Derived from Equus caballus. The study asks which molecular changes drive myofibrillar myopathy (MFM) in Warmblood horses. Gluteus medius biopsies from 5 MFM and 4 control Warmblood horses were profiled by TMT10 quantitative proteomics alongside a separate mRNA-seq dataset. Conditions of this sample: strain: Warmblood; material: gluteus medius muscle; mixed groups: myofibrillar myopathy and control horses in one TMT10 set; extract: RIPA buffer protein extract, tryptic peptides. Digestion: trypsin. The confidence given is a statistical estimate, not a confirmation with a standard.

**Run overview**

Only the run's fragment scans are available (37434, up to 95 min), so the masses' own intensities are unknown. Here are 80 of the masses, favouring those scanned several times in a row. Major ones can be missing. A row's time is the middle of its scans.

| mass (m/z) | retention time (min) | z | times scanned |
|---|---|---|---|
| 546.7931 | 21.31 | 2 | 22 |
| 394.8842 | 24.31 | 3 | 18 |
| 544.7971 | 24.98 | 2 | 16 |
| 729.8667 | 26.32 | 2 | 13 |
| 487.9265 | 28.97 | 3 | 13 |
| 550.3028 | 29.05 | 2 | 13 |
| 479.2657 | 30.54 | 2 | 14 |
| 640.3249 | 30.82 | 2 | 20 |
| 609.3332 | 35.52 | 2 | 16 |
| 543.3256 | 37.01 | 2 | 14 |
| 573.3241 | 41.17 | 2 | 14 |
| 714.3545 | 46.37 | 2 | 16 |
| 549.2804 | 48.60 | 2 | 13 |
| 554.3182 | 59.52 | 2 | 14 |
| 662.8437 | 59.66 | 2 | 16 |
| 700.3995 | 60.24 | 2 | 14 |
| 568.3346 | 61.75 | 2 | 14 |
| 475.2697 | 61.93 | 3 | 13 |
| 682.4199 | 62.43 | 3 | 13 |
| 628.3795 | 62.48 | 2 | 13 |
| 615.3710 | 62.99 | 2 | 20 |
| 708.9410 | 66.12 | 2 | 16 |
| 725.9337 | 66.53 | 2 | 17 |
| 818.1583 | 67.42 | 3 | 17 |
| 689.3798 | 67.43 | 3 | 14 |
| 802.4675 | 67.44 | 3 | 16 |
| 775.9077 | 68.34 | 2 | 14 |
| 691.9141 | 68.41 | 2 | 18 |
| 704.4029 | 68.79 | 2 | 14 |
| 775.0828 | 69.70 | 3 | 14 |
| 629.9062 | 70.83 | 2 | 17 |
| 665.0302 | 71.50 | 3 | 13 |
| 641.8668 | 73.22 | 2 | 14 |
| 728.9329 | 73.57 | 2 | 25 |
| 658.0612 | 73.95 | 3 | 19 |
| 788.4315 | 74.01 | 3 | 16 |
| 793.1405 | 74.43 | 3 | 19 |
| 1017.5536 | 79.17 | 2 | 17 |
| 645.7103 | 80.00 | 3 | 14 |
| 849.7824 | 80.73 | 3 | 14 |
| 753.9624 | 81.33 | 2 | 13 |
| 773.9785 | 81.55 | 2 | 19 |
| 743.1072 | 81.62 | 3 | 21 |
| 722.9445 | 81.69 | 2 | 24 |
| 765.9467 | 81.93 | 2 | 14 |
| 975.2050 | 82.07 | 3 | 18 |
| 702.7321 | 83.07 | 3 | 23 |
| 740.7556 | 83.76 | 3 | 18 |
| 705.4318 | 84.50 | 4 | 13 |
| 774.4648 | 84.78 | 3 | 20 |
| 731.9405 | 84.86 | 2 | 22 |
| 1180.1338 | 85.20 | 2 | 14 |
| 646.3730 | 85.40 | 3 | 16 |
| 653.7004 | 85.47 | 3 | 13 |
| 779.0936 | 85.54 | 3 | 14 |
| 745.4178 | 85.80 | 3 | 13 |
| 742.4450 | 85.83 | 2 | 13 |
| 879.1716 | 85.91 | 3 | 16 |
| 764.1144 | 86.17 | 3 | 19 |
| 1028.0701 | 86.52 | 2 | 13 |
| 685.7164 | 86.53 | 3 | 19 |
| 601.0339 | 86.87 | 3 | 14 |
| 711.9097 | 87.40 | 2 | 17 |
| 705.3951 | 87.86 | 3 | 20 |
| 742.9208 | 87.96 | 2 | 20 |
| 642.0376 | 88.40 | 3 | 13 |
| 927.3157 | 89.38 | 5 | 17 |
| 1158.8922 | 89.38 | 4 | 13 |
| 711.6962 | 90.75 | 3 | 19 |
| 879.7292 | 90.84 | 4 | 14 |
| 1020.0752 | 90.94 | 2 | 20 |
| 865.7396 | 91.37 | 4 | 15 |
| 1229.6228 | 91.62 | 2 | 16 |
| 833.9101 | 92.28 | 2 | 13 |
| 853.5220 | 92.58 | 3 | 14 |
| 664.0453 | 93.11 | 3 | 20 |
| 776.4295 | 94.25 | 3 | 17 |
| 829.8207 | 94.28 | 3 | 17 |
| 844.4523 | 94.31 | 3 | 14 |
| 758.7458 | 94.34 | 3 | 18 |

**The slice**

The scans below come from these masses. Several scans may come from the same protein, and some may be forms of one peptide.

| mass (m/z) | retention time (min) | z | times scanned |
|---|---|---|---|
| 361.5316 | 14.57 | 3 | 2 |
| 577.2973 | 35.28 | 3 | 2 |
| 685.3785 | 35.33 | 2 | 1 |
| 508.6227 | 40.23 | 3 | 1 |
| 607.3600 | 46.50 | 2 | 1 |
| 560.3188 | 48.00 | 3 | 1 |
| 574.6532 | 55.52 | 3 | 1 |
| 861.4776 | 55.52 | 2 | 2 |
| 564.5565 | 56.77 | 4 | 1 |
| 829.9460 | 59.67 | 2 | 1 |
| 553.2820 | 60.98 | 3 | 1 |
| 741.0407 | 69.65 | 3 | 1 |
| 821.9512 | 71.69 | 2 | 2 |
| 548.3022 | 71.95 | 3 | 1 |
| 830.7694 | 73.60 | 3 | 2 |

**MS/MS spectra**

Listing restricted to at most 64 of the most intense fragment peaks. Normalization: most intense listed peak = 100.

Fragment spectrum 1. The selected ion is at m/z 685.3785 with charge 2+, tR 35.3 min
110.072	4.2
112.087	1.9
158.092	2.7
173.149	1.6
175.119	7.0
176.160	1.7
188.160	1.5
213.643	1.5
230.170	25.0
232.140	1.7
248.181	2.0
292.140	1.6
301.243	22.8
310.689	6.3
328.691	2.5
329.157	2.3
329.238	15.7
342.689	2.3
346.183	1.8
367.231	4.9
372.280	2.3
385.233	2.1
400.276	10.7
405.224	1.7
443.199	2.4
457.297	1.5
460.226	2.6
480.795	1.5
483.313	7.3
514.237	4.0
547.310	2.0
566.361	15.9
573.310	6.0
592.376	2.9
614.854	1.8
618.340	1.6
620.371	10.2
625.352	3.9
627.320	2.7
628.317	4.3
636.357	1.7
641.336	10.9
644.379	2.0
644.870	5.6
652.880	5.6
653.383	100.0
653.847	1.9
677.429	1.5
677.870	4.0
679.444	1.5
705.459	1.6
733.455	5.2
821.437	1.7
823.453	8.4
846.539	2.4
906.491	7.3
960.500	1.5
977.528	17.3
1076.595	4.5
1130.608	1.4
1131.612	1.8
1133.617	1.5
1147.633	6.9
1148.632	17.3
Likeliest peptide: [+229.1629]-VAM[+15.9949]HILNNGR
Confidence: 0.99
Peak identities: 110.07 -> immonium H, 112.09 -> immonium R-NH3, 158.09 -> y1-NH3, 175.12 -> y1, 230.17 -> whole tag, 232.14 -> y2, 301.24 -> a1, 329.16 -> y3-NH3, 329.24 -> b1, 346.18 -> y3, 372.28 -> a2, 400.28 -> b2, 443.20 -> y4-NH3, 460.23 -> y4, 483.31 -> b3-CH4SO, 547.31 -> b3, 573.31 -> y5, 620.37 -> b4-CH4SO, 653.38 -> parent-CH4SO++, 733.46 -> b5-CH4SO, 823.45 -> y7, 846.54 -> b6-CH4SO, 906.49 -> y8-CH4SO, 977.53 -> y9-CH4SO

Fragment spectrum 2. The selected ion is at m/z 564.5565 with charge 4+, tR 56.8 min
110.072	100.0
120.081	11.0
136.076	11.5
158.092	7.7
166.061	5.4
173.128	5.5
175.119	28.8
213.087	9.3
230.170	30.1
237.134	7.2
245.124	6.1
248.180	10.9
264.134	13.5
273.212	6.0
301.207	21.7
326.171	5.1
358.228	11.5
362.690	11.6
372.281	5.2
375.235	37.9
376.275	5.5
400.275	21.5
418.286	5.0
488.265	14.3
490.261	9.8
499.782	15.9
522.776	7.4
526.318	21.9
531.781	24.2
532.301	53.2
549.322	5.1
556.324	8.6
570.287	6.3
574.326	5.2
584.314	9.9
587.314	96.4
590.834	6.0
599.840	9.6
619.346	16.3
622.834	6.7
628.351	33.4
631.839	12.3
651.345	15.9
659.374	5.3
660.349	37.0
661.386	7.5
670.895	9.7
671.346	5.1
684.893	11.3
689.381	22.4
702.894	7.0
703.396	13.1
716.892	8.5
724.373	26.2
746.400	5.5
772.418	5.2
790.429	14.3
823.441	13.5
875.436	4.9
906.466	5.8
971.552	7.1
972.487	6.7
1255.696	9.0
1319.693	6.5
Likeliest peptide: [+229.1629]-RAGM[+15.9949]GSGLSLSGIVHPDLSR
Confidence: 0.98
Peak identities: 110.07 -> immonium H, 158.09 -> y1-NH3, 175.12 -> y1, 213.09 -> internal-PD, 230.17 -> whole tag, 237.13 -> internal-VH, 245.12 -> y2-NH3, 326.17 -> internal-PDL, 362.69 -> y6++, 375.24 -> y3, 488.27 -> b8++, 490.26 -> y4, 522.78 -> b9-H2O++, 531.78 -> b9++, 570.29 -> y5-NH3, 587.31 -> y5, 622.83 -> b11-H2O++, 631.84 -> b11++, 651.35 -> b12-H2O++, 660.35 -> b12++, 716.89 -> b13++, 724.37 -> y6, 823.44 -> y7, 1255.70 -> b12-CH4SO, 1319.69 -> b12

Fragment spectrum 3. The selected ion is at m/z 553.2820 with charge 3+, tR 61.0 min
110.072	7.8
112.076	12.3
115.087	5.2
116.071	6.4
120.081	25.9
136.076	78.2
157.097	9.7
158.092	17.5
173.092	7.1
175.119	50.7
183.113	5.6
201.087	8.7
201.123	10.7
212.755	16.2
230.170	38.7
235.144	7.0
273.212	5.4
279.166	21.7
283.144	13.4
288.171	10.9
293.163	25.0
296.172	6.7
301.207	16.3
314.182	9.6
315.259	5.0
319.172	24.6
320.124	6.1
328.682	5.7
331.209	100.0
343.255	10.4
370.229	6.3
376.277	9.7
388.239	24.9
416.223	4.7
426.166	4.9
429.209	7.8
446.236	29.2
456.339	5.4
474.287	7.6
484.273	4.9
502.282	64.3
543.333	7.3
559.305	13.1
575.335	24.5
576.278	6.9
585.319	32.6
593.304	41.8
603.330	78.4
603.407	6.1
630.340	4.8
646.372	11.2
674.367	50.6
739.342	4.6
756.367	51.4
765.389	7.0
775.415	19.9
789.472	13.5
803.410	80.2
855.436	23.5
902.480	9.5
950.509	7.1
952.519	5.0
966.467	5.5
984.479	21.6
Likeliest peptide: [+229.1629]-ASNTAEVYFDGVR
Confidence: 0.99
Peak identities: 120.08 -> immonium F, 136.08 -> immonium Y, 157.10 -> internal-GV, 158.09 -> y1-NH3, 173.09 -> internal-TA, 175.12 -> y1, 201.09 -> internal-AE, 230.17 -> whole tag, 273.21 -> a1, 301.21 -> b1, 314.18 -> y3-NH3, 320.12 -> internal-FDG, 331.21 -> y3, 370.23 -> b2-H2O, 388.24 -> b2, 426.17 -> internal-YFD, 429.21 -> y4-NH3, 446.24 -> y4, 474.29 -> a3, 484.27 -> b3-H2O, 502.28 -> b3, 575.34 -> a4, 576.28 -> y5-NH3, 585.32 -> b4-H2O, 593.30 -> y5, 603.33 -> b4, 646.37 -> a5, 674.37 -> b5, 739.34 -> y6-NH3, 756.37 -> y6, 775.42 -> a6, 803.41 -> b6, 855.44 -> y7, 902.48 -> b7, 966.47 -> y8-H2O, 984.48 -> y8

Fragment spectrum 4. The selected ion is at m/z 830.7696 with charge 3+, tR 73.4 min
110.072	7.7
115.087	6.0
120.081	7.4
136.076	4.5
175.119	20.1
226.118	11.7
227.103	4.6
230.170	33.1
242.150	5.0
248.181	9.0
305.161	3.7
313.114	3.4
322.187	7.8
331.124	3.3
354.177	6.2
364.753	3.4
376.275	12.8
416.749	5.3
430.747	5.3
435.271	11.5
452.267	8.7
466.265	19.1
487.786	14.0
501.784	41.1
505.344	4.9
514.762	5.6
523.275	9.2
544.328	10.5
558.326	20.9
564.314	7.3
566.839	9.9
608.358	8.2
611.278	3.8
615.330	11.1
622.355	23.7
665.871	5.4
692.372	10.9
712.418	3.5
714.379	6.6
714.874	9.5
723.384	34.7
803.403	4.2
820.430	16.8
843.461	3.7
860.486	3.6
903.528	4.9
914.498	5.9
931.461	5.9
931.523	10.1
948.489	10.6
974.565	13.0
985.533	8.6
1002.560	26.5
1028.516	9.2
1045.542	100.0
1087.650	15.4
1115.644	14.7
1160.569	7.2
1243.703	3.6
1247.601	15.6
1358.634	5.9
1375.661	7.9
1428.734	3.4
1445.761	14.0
Likeliest peptide: [+229.1629]-IRETMAALQSDPQQQELFR
Confidence: 0.99
Peak identities: 120.08 -> immonium F, 175.12 -> y1, 226.12 -> internal-PQ, 230.17 -> whole tag, 242.15 -> internal-LQ, 305.16 -> y2-NH3, 313.11 -> internal-QSD-H2O, 322.19 -> y2, 331.12 -> internal-QSD, 354.18 -> internal-PQQ, 430.75 -> b5++, 435.27 -> y3, 466.27 -> b6++, 501.78 -> b7++, 514.76 -> y8-NH3++, 523.28 -> y8++, 558.33 -> b8++, 564.31 -> y4, 611.28 -> internal-PQQQE, 622.36 -> b9++, 665.87 -> b10++, 692.37 -> y5, 712.42 -> b4-NH3, 714.38 -> b11-H2O++, 714.87 -> b11-NH3++, 723.38 -> b11++, 803.40 -> y6-NH3, 820.43 -> y6, 843.46 -> b5-NH3, 860.49 -> b5, 903.53 -> a6, 914.50 -> b6-NH3, 931.46 -> y7-NH3, 931.52 -> b6, 948.49 -> y7, 974.57 -> a7, 985.53 -> b7-NH3, 1002.56 -> b7, 1028.52 -> b16++, 1045.54 -> y8, 1087.65 -> a8, 1115.64 -> b8, 1160.57 -> y9, 1243.70 -> b9, 1247.60 -> y10, 1358.63 -> y11-NH3, 1375.66 -> y11, 1428.73 -> b11-NH3, 1445.76 -> b11

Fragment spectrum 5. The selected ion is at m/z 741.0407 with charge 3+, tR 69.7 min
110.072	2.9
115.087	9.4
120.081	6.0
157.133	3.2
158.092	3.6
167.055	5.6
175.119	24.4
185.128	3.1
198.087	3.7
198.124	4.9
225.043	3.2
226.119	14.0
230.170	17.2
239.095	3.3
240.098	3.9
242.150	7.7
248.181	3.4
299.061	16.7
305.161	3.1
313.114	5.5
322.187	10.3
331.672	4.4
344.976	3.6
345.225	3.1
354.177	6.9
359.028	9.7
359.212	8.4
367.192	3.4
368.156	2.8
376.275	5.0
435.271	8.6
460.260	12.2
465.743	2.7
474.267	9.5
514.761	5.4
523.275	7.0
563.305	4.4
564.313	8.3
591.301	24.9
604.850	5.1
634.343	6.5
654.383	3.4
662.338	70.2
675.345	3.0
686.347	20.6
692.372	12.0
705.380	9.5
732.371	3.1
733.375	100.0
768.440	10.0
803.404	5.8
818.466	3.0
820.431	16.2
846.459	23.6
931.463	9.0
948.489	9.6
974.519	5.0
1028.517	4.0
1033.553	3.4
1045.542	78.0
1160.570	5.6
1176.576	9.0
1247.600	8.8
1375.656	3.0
Relative to scan 4, this peptide measures about 269.19 Da lighter. The peaks in common include that scan's y5, y6, y7, y8, y8++, y9, y10 and y11. Moved by the same mass: scan 4's b5 to 591.30 (b3 here), b6 to 662.34 (b4 here), b7 to 733.38 (b5 here), b8 to 846.46 (b6 here), b9 to 974.52 (b7 here).
Likeliest peptide: [+229.1629]-ETMAALQSDPQQQELFR
Confidence: 0.99
Peak identities: 120.08 -> immonium F, 157.13 -> internal-AL-CO, 158.09 -> y1-NH3, 175.12 -> y1, 185.13 -> internal-AL, 198.12 -> internal-PQ-CO, 226.12 -> internal-PQ, 230.17 -> whole tag, 242.15 -> internal-LQ, 305.16 -> y2-NH3, 322.19 -> y2, 354.18 -> internal-PQQ, 359.21 -> b1, 435.27 -> y3, 460.26 -> b2, 465.74 -> y7-H2O++, 514.76 -> y8-NH3++, 523.28 -> y8++, 563.31 -> a3, 564.31 -> y4, 591.30 -> b3, 634.34 -> a4, 662.34 -> b4, 675.35 -> y5-NH3, 692.37 -> y5, 705.38 -> a5, 733.38 -> b5, 803.40 -> y6-NH3, 818.47 -> a6, 820.43 -> y6, 846.46 -> b6, 931.46 -> y7-NH3, 948.49 -> y7, 974.52 -> b7, 1028.52 -> y8-NH3, 1045.54 -> y8, 1160.57 -> y9, 1176.58 -> b9, 1247.60 -> y10, 1375.66 -> y11

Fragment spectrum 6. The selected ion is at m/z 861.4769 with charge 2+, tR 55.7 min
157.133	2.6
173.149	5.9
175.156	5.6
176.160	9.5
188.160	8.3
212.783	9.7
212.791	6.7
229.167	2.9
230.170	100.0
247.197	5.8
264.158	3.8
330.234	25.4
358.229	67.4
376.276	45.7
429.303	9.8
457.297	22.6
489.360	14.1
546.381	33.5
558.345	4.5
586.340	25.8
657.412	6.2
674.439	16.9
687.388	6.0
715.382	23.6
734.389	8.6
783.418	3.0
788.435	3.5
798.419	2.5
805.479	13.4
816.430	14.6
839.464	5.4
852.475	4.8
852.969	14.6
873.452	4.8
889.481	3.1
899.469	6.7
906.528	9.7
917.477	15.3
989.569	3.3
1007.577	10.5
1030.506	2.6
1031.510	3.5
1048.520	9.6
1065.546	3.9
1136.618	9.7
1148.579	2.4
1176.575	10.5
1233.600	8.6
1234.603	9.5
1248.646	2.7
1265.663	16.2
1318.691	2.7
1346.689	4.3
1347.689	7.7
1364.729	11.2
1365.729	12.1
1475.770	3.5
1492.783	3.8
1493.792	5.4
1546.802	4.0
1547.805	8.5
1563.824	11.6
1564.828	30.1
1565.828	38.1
Likeliest peptide: [+229.1629]-QVEETTMQGLK[+229.1629]
Confidence: 0.99
Peak identities: 230.17 -> whole tag, 330.23 -> a1, 358.23 -> b1, 376.28 -> y1, 429.30 -> a2, 457.30 -> b2, 489.36 -> y2, 546.38 -> y3, 558.35 -> a3, 586.34 -> b3, 657.41 -> y4-NH3, 674.44 -> y4, 687.39 -> a4, 715.38 -> b4, 788.44 -> a5, 798.42 -> b5-H2O, 805.48 -> y5, 816.43 -> b5, 852.48 -> parent-H2O++, 852.97 -> parent-NH3++, 889.48 -> a6, 899.47 -> b6-H2O, 906.53 -> y6, 917.48 -> b6, 989.57 -> y7-H2O, 1007.58 -> y7, 1030.51 -> b7-H2O, 1048.52 -> b7, 1136.62 -> y8, 1148.58 -> a8, 1176.58 -> b8, 1233.60 -> b9, 1234.60 -> b9 isotope, 1265.66 -> y9, 1318.69 -> a10, 1346.69 -> b10, 1364.73 -> y10, 1365.73 -> y10 isotope

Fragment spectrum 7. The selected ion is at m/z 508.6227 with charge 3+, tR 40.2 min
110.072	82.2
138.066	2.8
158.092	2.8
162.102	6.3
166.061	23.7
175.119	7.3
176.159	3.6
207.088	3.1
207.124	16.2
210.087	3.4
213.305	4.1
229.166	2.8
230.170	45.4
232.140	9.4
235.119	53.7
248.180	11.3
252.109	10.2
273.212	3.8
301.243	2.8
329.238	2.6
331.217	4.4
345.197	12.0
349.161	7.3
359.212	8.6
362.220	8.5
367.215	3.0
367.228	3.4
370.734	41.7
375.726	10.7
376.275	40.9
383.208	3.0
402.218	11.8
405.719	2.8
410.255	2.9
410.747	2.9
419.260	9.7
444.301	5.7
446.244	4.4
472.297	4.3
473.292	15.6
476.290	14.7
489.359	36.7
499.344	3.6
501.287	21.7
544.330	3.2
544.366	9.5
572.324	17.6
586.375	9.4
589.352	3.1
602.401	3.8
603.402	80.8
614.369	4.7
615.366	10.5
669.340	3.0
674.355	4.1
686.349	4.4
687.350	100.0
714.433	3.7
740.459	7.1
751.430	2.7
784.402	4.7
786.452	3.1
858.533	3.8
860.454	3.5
Likeliest peptide: [+229.1629]-DGVADPHNLK[+229.1629]
Confidence: 0.99
Peak identities: 110.07 -> immonium H, 207.12 -> internal-PH-CO, 230.17 -> whole tag, 235.12 -> internal-PH, 252.11 -> internal-HN, 345.20 -> b1, 349.16 -> internal-PHN, 362.22 -> y4-NH3++, 370.73 -> y4++, 376.28 -> y1, 402.22 -> b2, 410.75 -> y5-NH3++, 419.26 -> y5++, 473.29 -> a3, 489.36 -> y2, 501.29 -> b3, 544.33 -> a4, 572.32 -> b4, 586.38 -> y3-NH3, 603.40 -> y3, 669.34 -> b5-H2O, 687.35 -> b5, 740.46 -> y4, 784.40 -> b6

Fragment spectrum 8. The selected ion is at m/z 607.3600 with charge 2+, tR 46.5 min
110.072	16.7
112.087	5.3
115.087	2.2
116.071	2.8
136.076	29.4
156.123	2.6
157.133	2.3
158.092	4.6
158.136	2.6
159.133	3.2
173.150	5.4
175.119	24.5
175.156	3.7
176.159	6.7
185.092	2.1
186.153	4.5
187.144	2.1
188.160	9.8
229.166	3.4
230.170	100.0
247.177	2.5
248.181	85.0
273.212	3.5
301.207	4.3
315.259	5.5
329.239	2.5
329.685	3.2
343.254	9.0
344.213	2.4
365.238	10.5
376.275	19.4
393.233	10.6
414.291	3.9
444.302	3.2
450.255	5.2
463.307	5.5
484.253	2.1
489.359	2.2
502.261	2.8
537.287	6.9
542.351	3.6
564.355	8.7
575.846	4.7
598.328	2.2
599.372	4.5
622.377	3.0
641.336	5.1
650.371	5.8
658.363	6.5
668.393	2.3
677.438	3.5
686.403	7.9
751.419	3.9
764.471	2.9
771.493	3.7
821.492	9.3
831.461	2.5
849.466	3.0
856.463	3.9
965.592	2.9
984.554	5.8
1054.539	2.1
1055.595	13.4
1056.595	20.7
Likeliest peptide: [+229.1629]-YGSLTSK[+229.1629]
Confidence: 0.99
Peak identities: 136.08 -> immonium Y, 230.17 -> whole tag, 365.24 -> a1, 376.28 -> y1, 393.23 -> b1, 450.26 -> b2, 463.31 -> y2, 537.29 -> b3, 564.36 -> y3, 622.38 -> a4, 650.37 -> b4, 677.44 -> y4, 751.42 -> b5, 764.47 -> y5, 821.49 -> y6

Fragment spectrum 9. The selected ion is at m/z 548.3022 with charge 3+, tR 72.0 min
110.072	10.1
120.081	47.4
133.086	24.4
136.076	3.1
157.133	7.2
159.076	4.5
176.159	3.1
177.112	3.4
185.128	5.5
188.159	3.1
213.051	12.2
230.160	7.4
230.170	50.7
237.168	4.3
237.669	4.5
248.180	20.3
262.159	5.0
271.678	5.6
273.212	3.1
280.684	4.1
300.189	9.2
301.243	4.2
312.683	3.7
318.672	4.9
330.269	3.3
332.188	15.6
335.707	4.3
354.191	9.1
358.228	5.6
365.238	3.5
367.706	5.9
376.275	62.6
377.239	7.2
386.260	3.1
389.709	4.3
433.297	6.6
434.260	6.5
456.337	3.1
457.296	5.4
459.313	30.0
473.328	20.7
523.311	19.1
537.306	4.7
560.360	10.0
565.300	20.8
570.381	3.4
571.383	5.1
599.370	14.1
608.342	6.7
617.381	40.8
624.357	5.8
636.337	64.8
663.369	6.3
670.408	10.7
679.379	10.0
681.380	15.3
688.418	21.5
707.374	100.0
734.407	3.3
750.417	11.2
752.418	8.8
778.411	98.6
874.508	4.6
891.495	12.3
Likeliest peptide: [+229.1629]-FGMAAALAGTM[+15.9949]K[+229.1629]
Confidence: 0.99
Peak identities: 120.08 -> immonium F, 157.13 -> internal-AL-CO, 159.08 -> internal-GT, 185.13 -> internal-AL, 230.16 -> y2-CH4SO++, 230.17 -> whole tag, 262.16 -> y2++, 280.68 -> y3-CH4SO++, 312.68 -> y3++, 332.19 -> y4-H2O++, 367.71 -> y5-H2O++, 376.28 -> y1, 377.24 -> b1, 434.26 -> b2, 459.31 -> y2-CH4SO, 523.31 -> y2, 537.31 -> a3, 560.36 -> y3-CH4SO, 565.30 -> b3, 608.34 -> a4, 617.38 -> y4-CH4SO, 624.36 -> y3, 636.34 -> b4, 663.37 -> y4-H2O, 679.38 -> a5, 681.38 -> y4, 688.42 -> y5-CH4SO, 707.37 -> b5, 734.41 -> y5-H2O, 750.42 -> a6, 752.42 -> y5, 778.41 -> b6, 891.50 -> b7

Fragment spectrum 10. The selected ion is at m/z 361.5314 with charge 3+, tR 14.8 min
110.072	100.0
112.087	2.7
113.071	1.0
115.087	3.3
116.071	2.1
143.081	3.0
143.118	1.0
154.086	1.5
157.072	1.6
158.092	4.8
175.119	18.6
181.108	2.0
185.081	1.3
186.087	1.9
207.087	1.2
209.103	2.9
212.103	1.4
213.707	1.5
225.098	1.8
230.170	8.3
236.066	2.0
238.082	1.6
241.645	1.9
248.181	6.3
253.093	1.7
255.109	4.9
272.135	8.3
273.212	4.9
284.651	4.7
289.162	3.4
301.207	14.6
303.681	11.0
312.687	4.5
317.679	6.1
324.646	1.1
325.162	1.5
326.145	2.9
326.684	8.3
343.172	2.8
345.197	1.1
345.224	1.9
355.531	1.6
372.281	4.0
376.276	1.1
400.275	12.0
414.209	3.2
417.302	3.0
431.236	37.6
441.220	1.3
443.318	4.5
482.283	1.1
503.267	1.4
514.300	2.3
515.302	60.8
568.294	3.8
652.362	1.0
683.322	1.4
Likeliest peptide: [+229.1629]-AVDHAANR
Confidence: 0.99
Peak identities: 110.07 -> immonium H, 112.09 -> immonium R-NH3, 115.09 -> internal-AA-CO, 143.08 -> internal-AA, 158.09 -> y1-NH3, 175.12 -> y1, 181.11 -> internal-HA-CO, 186.09 -> internal-AN, 209.10 -> internal-HA, 225.10 -> internal-DH-CO, 230.17 -> whole tag, 253.09 -> internal-DH, 272.14 -> y2-NH3, 273.21 -> a1, 284.65 -> y5++, 289.16 -> y2, 301.21 -> b1, 317.68 -> b4-H2O++, 326.68 -> b4++, 343.17 -> y3-NH3, 355.53 -> parent-H2O+++, 372.28 -> a2, 400.28 -> b2, 414.21 -> y4-NH3, 431.24 -> y4, 515.30 -> b3, 568.29 -> y5, 652.36 -> b4, 683.32 -> y6

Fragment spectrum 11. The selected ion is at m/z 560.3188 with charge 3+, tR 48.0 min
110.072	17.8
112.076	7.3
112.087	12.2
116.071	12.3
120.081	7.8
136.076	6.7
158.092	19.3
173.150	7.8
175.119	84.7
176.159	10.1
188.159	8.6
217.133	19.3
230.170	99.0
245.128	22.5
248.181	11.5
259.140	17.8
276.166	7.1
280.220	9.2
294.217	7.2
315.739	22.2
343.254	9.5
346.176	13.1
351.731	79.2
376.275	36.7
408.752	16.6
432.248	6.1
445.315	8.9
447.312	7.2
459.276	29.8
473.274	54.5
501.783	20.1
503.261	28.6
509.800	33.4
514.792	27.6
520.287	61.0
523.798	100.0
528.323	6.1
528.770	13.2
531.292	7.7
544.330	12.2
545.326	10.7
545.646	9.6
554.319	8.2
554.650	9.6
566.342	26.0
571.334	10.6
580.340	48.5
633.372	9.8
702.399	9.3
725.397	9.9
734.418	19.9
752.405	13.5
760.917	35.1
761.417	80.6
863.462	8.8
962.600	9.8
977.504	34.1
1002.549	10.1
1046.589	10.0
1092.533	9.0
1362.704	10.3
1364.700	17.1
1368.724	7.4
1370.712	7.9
Likeliest peptide: [+229.1629]-K[+229.1629]DNETIPFTR
Confidence: 0.99
Peak identities: 112.09 -> immonium R-NH3, 120.08 -> immonium F, 158.09 -> y1-NH3, 175.12 -> y1, 217.13 -> internal-PF-CO, 230.17 -> whole tag, 245.13 -> internal-PF, 259.14 -> y2-NH3, 276.17 -> y2, 294.22 -> b1++, 346.18 -> internal-PFT, 351.73 -> b2++, 408.75 -> b3++, 473.27 -> b4++, 503.26 -> y4-NH3, 514.79 -> b5-H2O++, 520.29 -> y4, 523.80 -> b5++, 554.32 -> parent-H2O+++, 554.65 -> parent-NH3+++, 571.33 -> b6-H2O++, 580.34 -> b6++, 633.37 -> y5, 702.40 -> b8++, 734.42 -> y6, 863.46 -> y7, 977.50 -> y8, 1046.59 -> b5, 1092.53 -> y9

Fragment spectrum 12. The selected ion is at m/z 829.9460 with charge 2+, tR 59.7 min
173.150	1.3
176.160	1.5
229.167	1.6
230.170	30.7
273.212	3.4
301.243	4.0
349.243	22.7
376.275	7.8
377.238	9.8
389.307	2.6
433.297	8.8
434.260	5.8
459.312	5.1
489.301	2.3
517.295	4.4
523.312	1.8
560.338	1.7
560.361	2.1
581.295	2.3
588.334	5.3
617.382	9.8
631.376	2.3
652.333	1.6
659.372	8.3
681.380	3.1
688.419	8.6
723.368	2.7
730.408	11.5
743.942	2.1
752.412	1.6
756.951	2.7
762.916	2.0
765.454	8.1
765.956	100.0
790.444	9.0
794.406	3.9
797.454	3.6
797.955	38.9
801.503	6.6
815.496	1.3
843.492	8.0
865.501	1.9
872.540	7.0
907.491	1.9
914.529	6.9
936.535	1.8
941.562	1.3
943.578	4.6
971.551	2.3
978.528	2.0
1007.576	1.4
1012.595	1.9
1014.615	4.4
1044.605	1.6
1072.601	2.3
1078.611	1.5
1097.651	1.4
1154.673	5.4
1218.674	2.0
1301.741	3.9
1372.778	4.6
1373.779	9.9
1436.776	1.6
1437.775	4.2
Compared with scan 9, the neutral mass is about 15.99 Da heavier. The peaks in common include that scan's b1, b2, y1, y2, y4 and y5. Moved by the same mass: that scan's b3 to 581.30, b4 to 652.33, b5 to 723.37, b6 to 794.41, b7 to 907.49.
Likeliest peptide: [+229.1629]-FGM[+15.9949]AAALAGTM[+15.9949]K[+229.1629]
Confidence: 0.99
Peak identities: 230.17 -> whole tag, 349.24 -> a1, 376.28 -> y1, 377.24 -> b1, 434.26 -> b2, 459.31 -> y2-CH4SO, 517.30 -> b3-CH4SO, 523.31 -> y2, 560.36 -> y3-CH4SO, 581.30 -> b3, 588.33 -> b4-CH4SO, 617.38 -> y4-CH4SO, 652.33 -> b4, 659.37 -> b5-CH4SO, 681.38 -> y4, 688.42 -> y5-CH4SO, 723.37 -> b5, 730.41 -> b6-CH4SO, 752.41 -> y5, 794.41 -> b6, 797.96 -> parent-CH4SO++, 801.50 -> y6-CH4SO, 843.49 -> b7-CH4SO, 865.50 -> y6, 872.54 -> y7-CH4SO, 907.49 -> b7, 914.53 -> b8-CH4SO, 936.54 -> y7, 943.58 -> y8-CH4SO, 971.55 -> b9-CH4SO, 978.53 -> b8, 1007.58 -> y8, 1014.62 -> y9-CH4SO, 1072.60 -> b10-CH4SO, 1078.61 -> y9, 1218.67 -> y11-CH4SO

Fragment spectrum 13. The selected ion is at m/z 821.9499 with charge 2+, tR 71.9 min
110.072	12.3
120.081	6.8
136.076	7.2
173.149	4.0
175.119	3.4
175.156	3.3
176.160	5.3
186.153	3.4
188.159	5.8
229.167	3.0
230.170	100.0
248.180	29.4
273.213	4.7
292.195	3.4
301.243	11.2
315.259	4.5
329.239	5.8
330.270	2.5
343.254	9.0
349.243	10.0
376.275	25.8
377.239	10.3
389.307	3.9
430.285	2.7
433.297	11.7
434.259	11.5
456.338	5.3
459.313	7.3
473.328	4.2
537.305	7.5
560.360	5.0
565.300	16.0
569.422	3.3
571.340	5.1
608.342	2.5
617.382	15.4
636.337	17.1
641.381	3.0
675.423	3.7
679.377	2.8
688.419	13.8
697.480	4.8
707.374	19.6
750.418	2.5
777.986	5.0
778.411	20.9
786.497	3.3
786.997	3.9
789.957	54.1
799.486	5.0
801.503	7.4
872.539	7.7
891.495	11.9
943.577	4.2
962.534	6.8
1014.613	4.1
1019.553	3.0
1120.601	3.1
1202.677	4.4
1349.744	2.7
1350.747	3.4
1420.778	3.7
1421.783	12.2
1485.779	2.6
Same neutral mass as scan 9, at another charge and at about the same time. Recurring here: scan 9's b1, b2, b3, b4, b5, b6, b7 and y1.
Likeliest peptide: [+229.1629]-FGMAAALAGTM[+15.9949]K[+229.1629]
Confidence: 0.99
Peak identities: 120.08 -> immonium F, 230.17 -> whole tag, 349.24 -> a1, 376.28 -> y1, 377.24 -> b1, 434.26 -> b2, 459.31 -> y2-CH4SO, 537.31 -> a3, 560.36 -> y3-CH4SO, 565.30 -> b3, 608.34 -> a4, 617.38 -> y4-CH4SO, 636.34 -> b4, 679.38 -> a5, 688.42 -> y5-CH4SO, 707.37 -> b5, 750.42 -> a6, 778.41 -> b6, 789.96 -> parent-CH4SO++, 801.50 -> y6-CH4SO, 872.54 -> y7-CH4SO, 891.50 -> b7, 943.58 -> y8-CH4SO, 962.53 -> b8, 1014.61 -> y9-CH4SO, 1019.55 -> b9, 1120.60 -> b10, 1202.68 -> y11-CH4SO

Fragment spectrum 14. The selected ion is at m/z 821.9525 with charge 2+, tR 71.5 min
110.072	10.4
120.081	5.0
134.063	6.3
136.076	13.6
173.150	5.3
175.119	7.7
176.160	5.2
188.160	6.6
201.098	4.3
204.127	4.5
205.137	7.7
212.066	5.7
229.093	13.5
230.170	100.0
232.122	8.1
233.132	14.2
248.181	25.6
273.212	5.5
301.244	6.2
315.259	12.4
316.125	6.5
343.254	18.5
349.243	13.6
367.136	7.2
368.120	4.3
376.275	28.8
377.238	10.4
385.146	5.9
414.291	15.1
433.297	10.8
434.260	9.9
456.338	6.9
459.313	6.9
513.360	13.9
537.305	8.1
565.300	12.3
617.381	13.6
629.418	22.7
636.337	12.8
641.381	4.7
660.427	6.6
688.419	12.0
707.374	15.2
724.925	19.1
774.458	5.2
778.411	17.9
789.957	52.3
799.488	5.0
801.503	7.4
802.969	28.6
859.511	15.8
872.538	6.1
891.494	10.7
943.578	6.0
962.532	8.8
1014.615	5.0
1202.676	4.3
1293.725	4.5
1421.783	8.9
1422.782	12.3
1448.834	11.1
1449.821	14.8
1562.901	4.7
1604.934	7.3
Same precursor as scan 13 and at about the same time. Shared peaks include scan 13's b2, b3, b4, b5, b6, b7, b8 and y1.
Likeliest peptide: [+229.1629]-FGMAAALAGTM[+15.9949]K[+229.1629]
Confidence: 0.99
Peak identities: 120.08 -> immonium F, 230.17 -> whole tag, 349.24 -> a1, 376.28 -> y1, 377.24 -> b1, 434.26 -> b2, 459.31 -> y2-CH4SO, 537.31 -> a3, 565.30 -> b3, 617.38 -> y4-CH4SO, 636.34 -> b4, 688.42 -> y5-CH4SO, 707.37 -> b5, 778.41 -> b6, 789.96 -> parent-CH4SO++, 801.50 -> y6-CH4SO, 872.54 -> y7-CH4SO, 891.49 -> b7, 943.58 -> y8-CH4SO, 962.53 -> b8, 1014.62 -> y9-CH4SO, 1202.68 -> y11-CH4SO

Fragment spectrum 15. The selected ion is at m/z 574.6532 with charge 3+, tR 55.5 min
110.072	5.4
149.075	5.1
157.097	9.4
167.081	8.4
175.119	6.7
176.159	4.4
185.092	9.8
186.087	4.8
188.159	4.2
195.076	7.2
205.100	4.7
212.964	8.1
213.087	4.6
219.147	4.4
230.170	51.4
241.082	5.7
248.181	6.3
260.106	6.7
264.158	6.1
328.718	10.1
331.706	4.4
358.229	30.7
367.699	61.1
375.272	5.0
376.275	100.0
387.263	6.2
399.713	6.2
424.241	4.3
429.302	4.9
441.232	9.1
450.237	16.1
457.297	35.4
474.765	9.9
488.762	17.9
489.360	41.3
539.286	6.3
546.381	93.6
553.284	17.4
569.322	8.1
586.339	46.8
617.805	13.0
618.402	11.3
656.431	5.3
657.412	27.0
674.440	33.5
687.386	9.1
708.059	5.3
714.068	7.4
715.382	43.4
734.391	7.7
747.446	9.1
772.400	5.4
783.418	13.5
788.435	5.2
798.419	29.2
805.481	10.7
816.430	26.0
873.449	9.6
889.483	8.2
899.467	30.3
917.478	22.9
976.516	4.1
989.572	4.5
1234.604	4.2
Same neutral mass as scan 6, in a different charge state and at about the same time. The peaks in common include scan 6's b4, b5, b6, y1, y2, y3, y4 and y5.
Likeliest peptide: [+229.1629]-QVEETTMQGLK[+229.1629]
Confidence: 0.99
Peak identities: 186.09 -> internal-QG, 230.17 -> whole tag, 260.11 -> internal-MQ, 358.23 -> b1, 376.28 -> y1, 429.30 -> a2, 457.30 -> b2, 489.36 -> y2, 546.38 -> y3, 586.34 -> b3, 656.43 -> y4-H2O, 657.41 -> y4-NH3, 674.44 -> y4, 687.39 -> a4, 715.38 -> b4, 788.44 -> a5, 798.42 -> b5-H2O, 805.48 -> y5, 816.43 -> b5, 889.48 -> a6, 899.47 -> b6-H2O, 917.48 -> b6, 989.57 -> y7-H2O

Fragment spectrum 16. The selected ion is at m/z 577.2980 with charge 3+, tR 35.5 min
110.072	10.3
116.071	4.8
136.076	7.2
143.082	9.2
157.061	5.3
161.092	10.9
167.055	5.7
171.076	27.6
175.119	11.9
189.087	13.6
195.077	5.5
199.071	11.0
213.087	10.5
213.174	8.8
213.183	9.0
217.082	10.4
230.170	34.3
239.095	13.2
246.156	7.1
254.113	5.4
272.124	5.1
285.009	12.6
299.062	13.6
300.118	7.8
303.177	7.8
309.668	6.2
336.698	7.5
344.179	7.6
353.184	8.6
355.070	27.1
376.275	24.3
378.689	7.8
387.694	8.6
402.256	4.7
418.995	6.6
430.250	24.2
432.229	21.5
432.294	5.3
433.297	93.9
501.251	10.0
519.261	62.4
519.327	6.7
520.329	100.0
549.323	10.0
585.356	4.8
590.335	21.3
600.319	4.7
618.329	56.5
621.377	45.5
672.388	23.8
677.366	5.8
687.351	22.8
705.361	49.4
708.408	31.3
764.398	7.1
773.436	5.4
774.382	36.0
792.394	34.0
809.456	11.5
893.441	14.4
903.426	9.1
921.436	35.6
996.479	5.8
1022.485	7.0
Likeliest peptide: [+229.1629]-SDSVSSETSTSGK[+229.1629]
Confidence: 0.99
Peak identities: 161.09 -> internal-TS-CO, 171.08 -> internal-TS-H2O, 189.09 -> internal-TS, 199.07 -> internal-SE-H2O, 217.08 -> internal-SE, 230.17 -> whole tag, 376.28 -> y1, 432.23 -> b2, 433.30 -> y2, 501.25 -> b3-H2O, 519.26 -> b3, 520.33 -> y3, 590.34 -> a4, 600.32 -> b4-H2O, 618.33 -> b4, 621.38 -> y4, 677.37 -> a5, 687.35 -> b5-H2O, 705.36 -> b5, 708.41 -> y5, 764.40 -> a6, 774.38 -> b6-H2O, 792.39 -> b6, 809.46 -> y6, 893.44 -> a7, 903.43 -> b7-H2O, 921.44 -> b7, 1022.49 -> b8

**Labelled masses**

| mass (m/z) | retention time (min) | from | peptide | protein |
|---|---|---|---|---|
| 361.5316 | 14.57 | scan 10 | [+229.1629]-AVDHAANR | ACADVL |
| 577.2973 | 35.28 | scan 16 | [+229.1629]-SDSVSSETSTSGK[+229.1629] | ACADVL |
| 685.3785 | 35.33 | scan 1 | [+229.1629]-VAM[+15.9949]HILNNGR | ACADVL |
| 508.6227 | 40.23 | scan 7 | [+229.1629]-DGVADPHNLK[+229.1629] | FAHD2A |
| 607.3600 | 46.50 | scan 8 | [+229.1629]-YGSLTSK[+229.1629] | MYPN |
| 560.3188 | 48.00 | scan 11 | [+229.1629]-K[+229.1629]DNETIPFTR | MYPN |
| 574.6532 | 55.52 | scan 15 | [+229.1629]-QVEETTMQGLK[+229.1629] | ACADVL |
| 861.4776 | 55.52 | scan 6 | [+229.1629]-QVEETTMQGLK[+229.1629] | ACADVL |
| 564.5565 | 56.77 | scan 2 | [+229.1629]-RAGM[+15.9949]GSGLSLSGIVHPDLSR | ACADVL |
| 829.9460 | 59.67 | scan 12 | [+229.1629]-FGM[+15.9949]AAALAGTM[+15.9949]K[+229.1629] | ACADVL |
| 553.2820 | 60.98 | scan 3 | [+229.1629]-ASNTAEVYFDGVR | ACADVL |
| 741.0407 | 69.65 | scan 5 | [+229.1629]-ETMAALQSDPQQQELFR | ACADVL |
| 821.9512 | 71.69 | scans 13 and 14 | [+229.1629]-FGMAAALAGTM[+15.9949]K[+229.1629] | ACADVL |
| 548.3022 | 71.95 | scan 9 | [+229.1629]-FGMAAALAGTM[+15.9949]K[+229.1629] | ACADVL |
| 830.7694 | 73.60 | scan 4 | [+229.1629]-IRETMAALQSDPQQQELFR | ACADVL |

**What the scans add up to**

- Scans 1, 2, 3, 4, 5, 6, 9, 10, 12, 13, 14, 15 and 16: 9 peptides of Very long-chain specific acyl-CoA dehydrogenase, mitochondrial (ACADVL, F6PJ47). These scans cover residues 52-64, 127-137, 304-316, 332-353, 359-366, 512-531 and 614-632 of its 655 residues.
- Scans 8 and 11: 2 peptides of Myopalladin (MYPN, F7CVQ7). These scans cover residues 1205-1214 and 1282-1288 of its 1318 residues.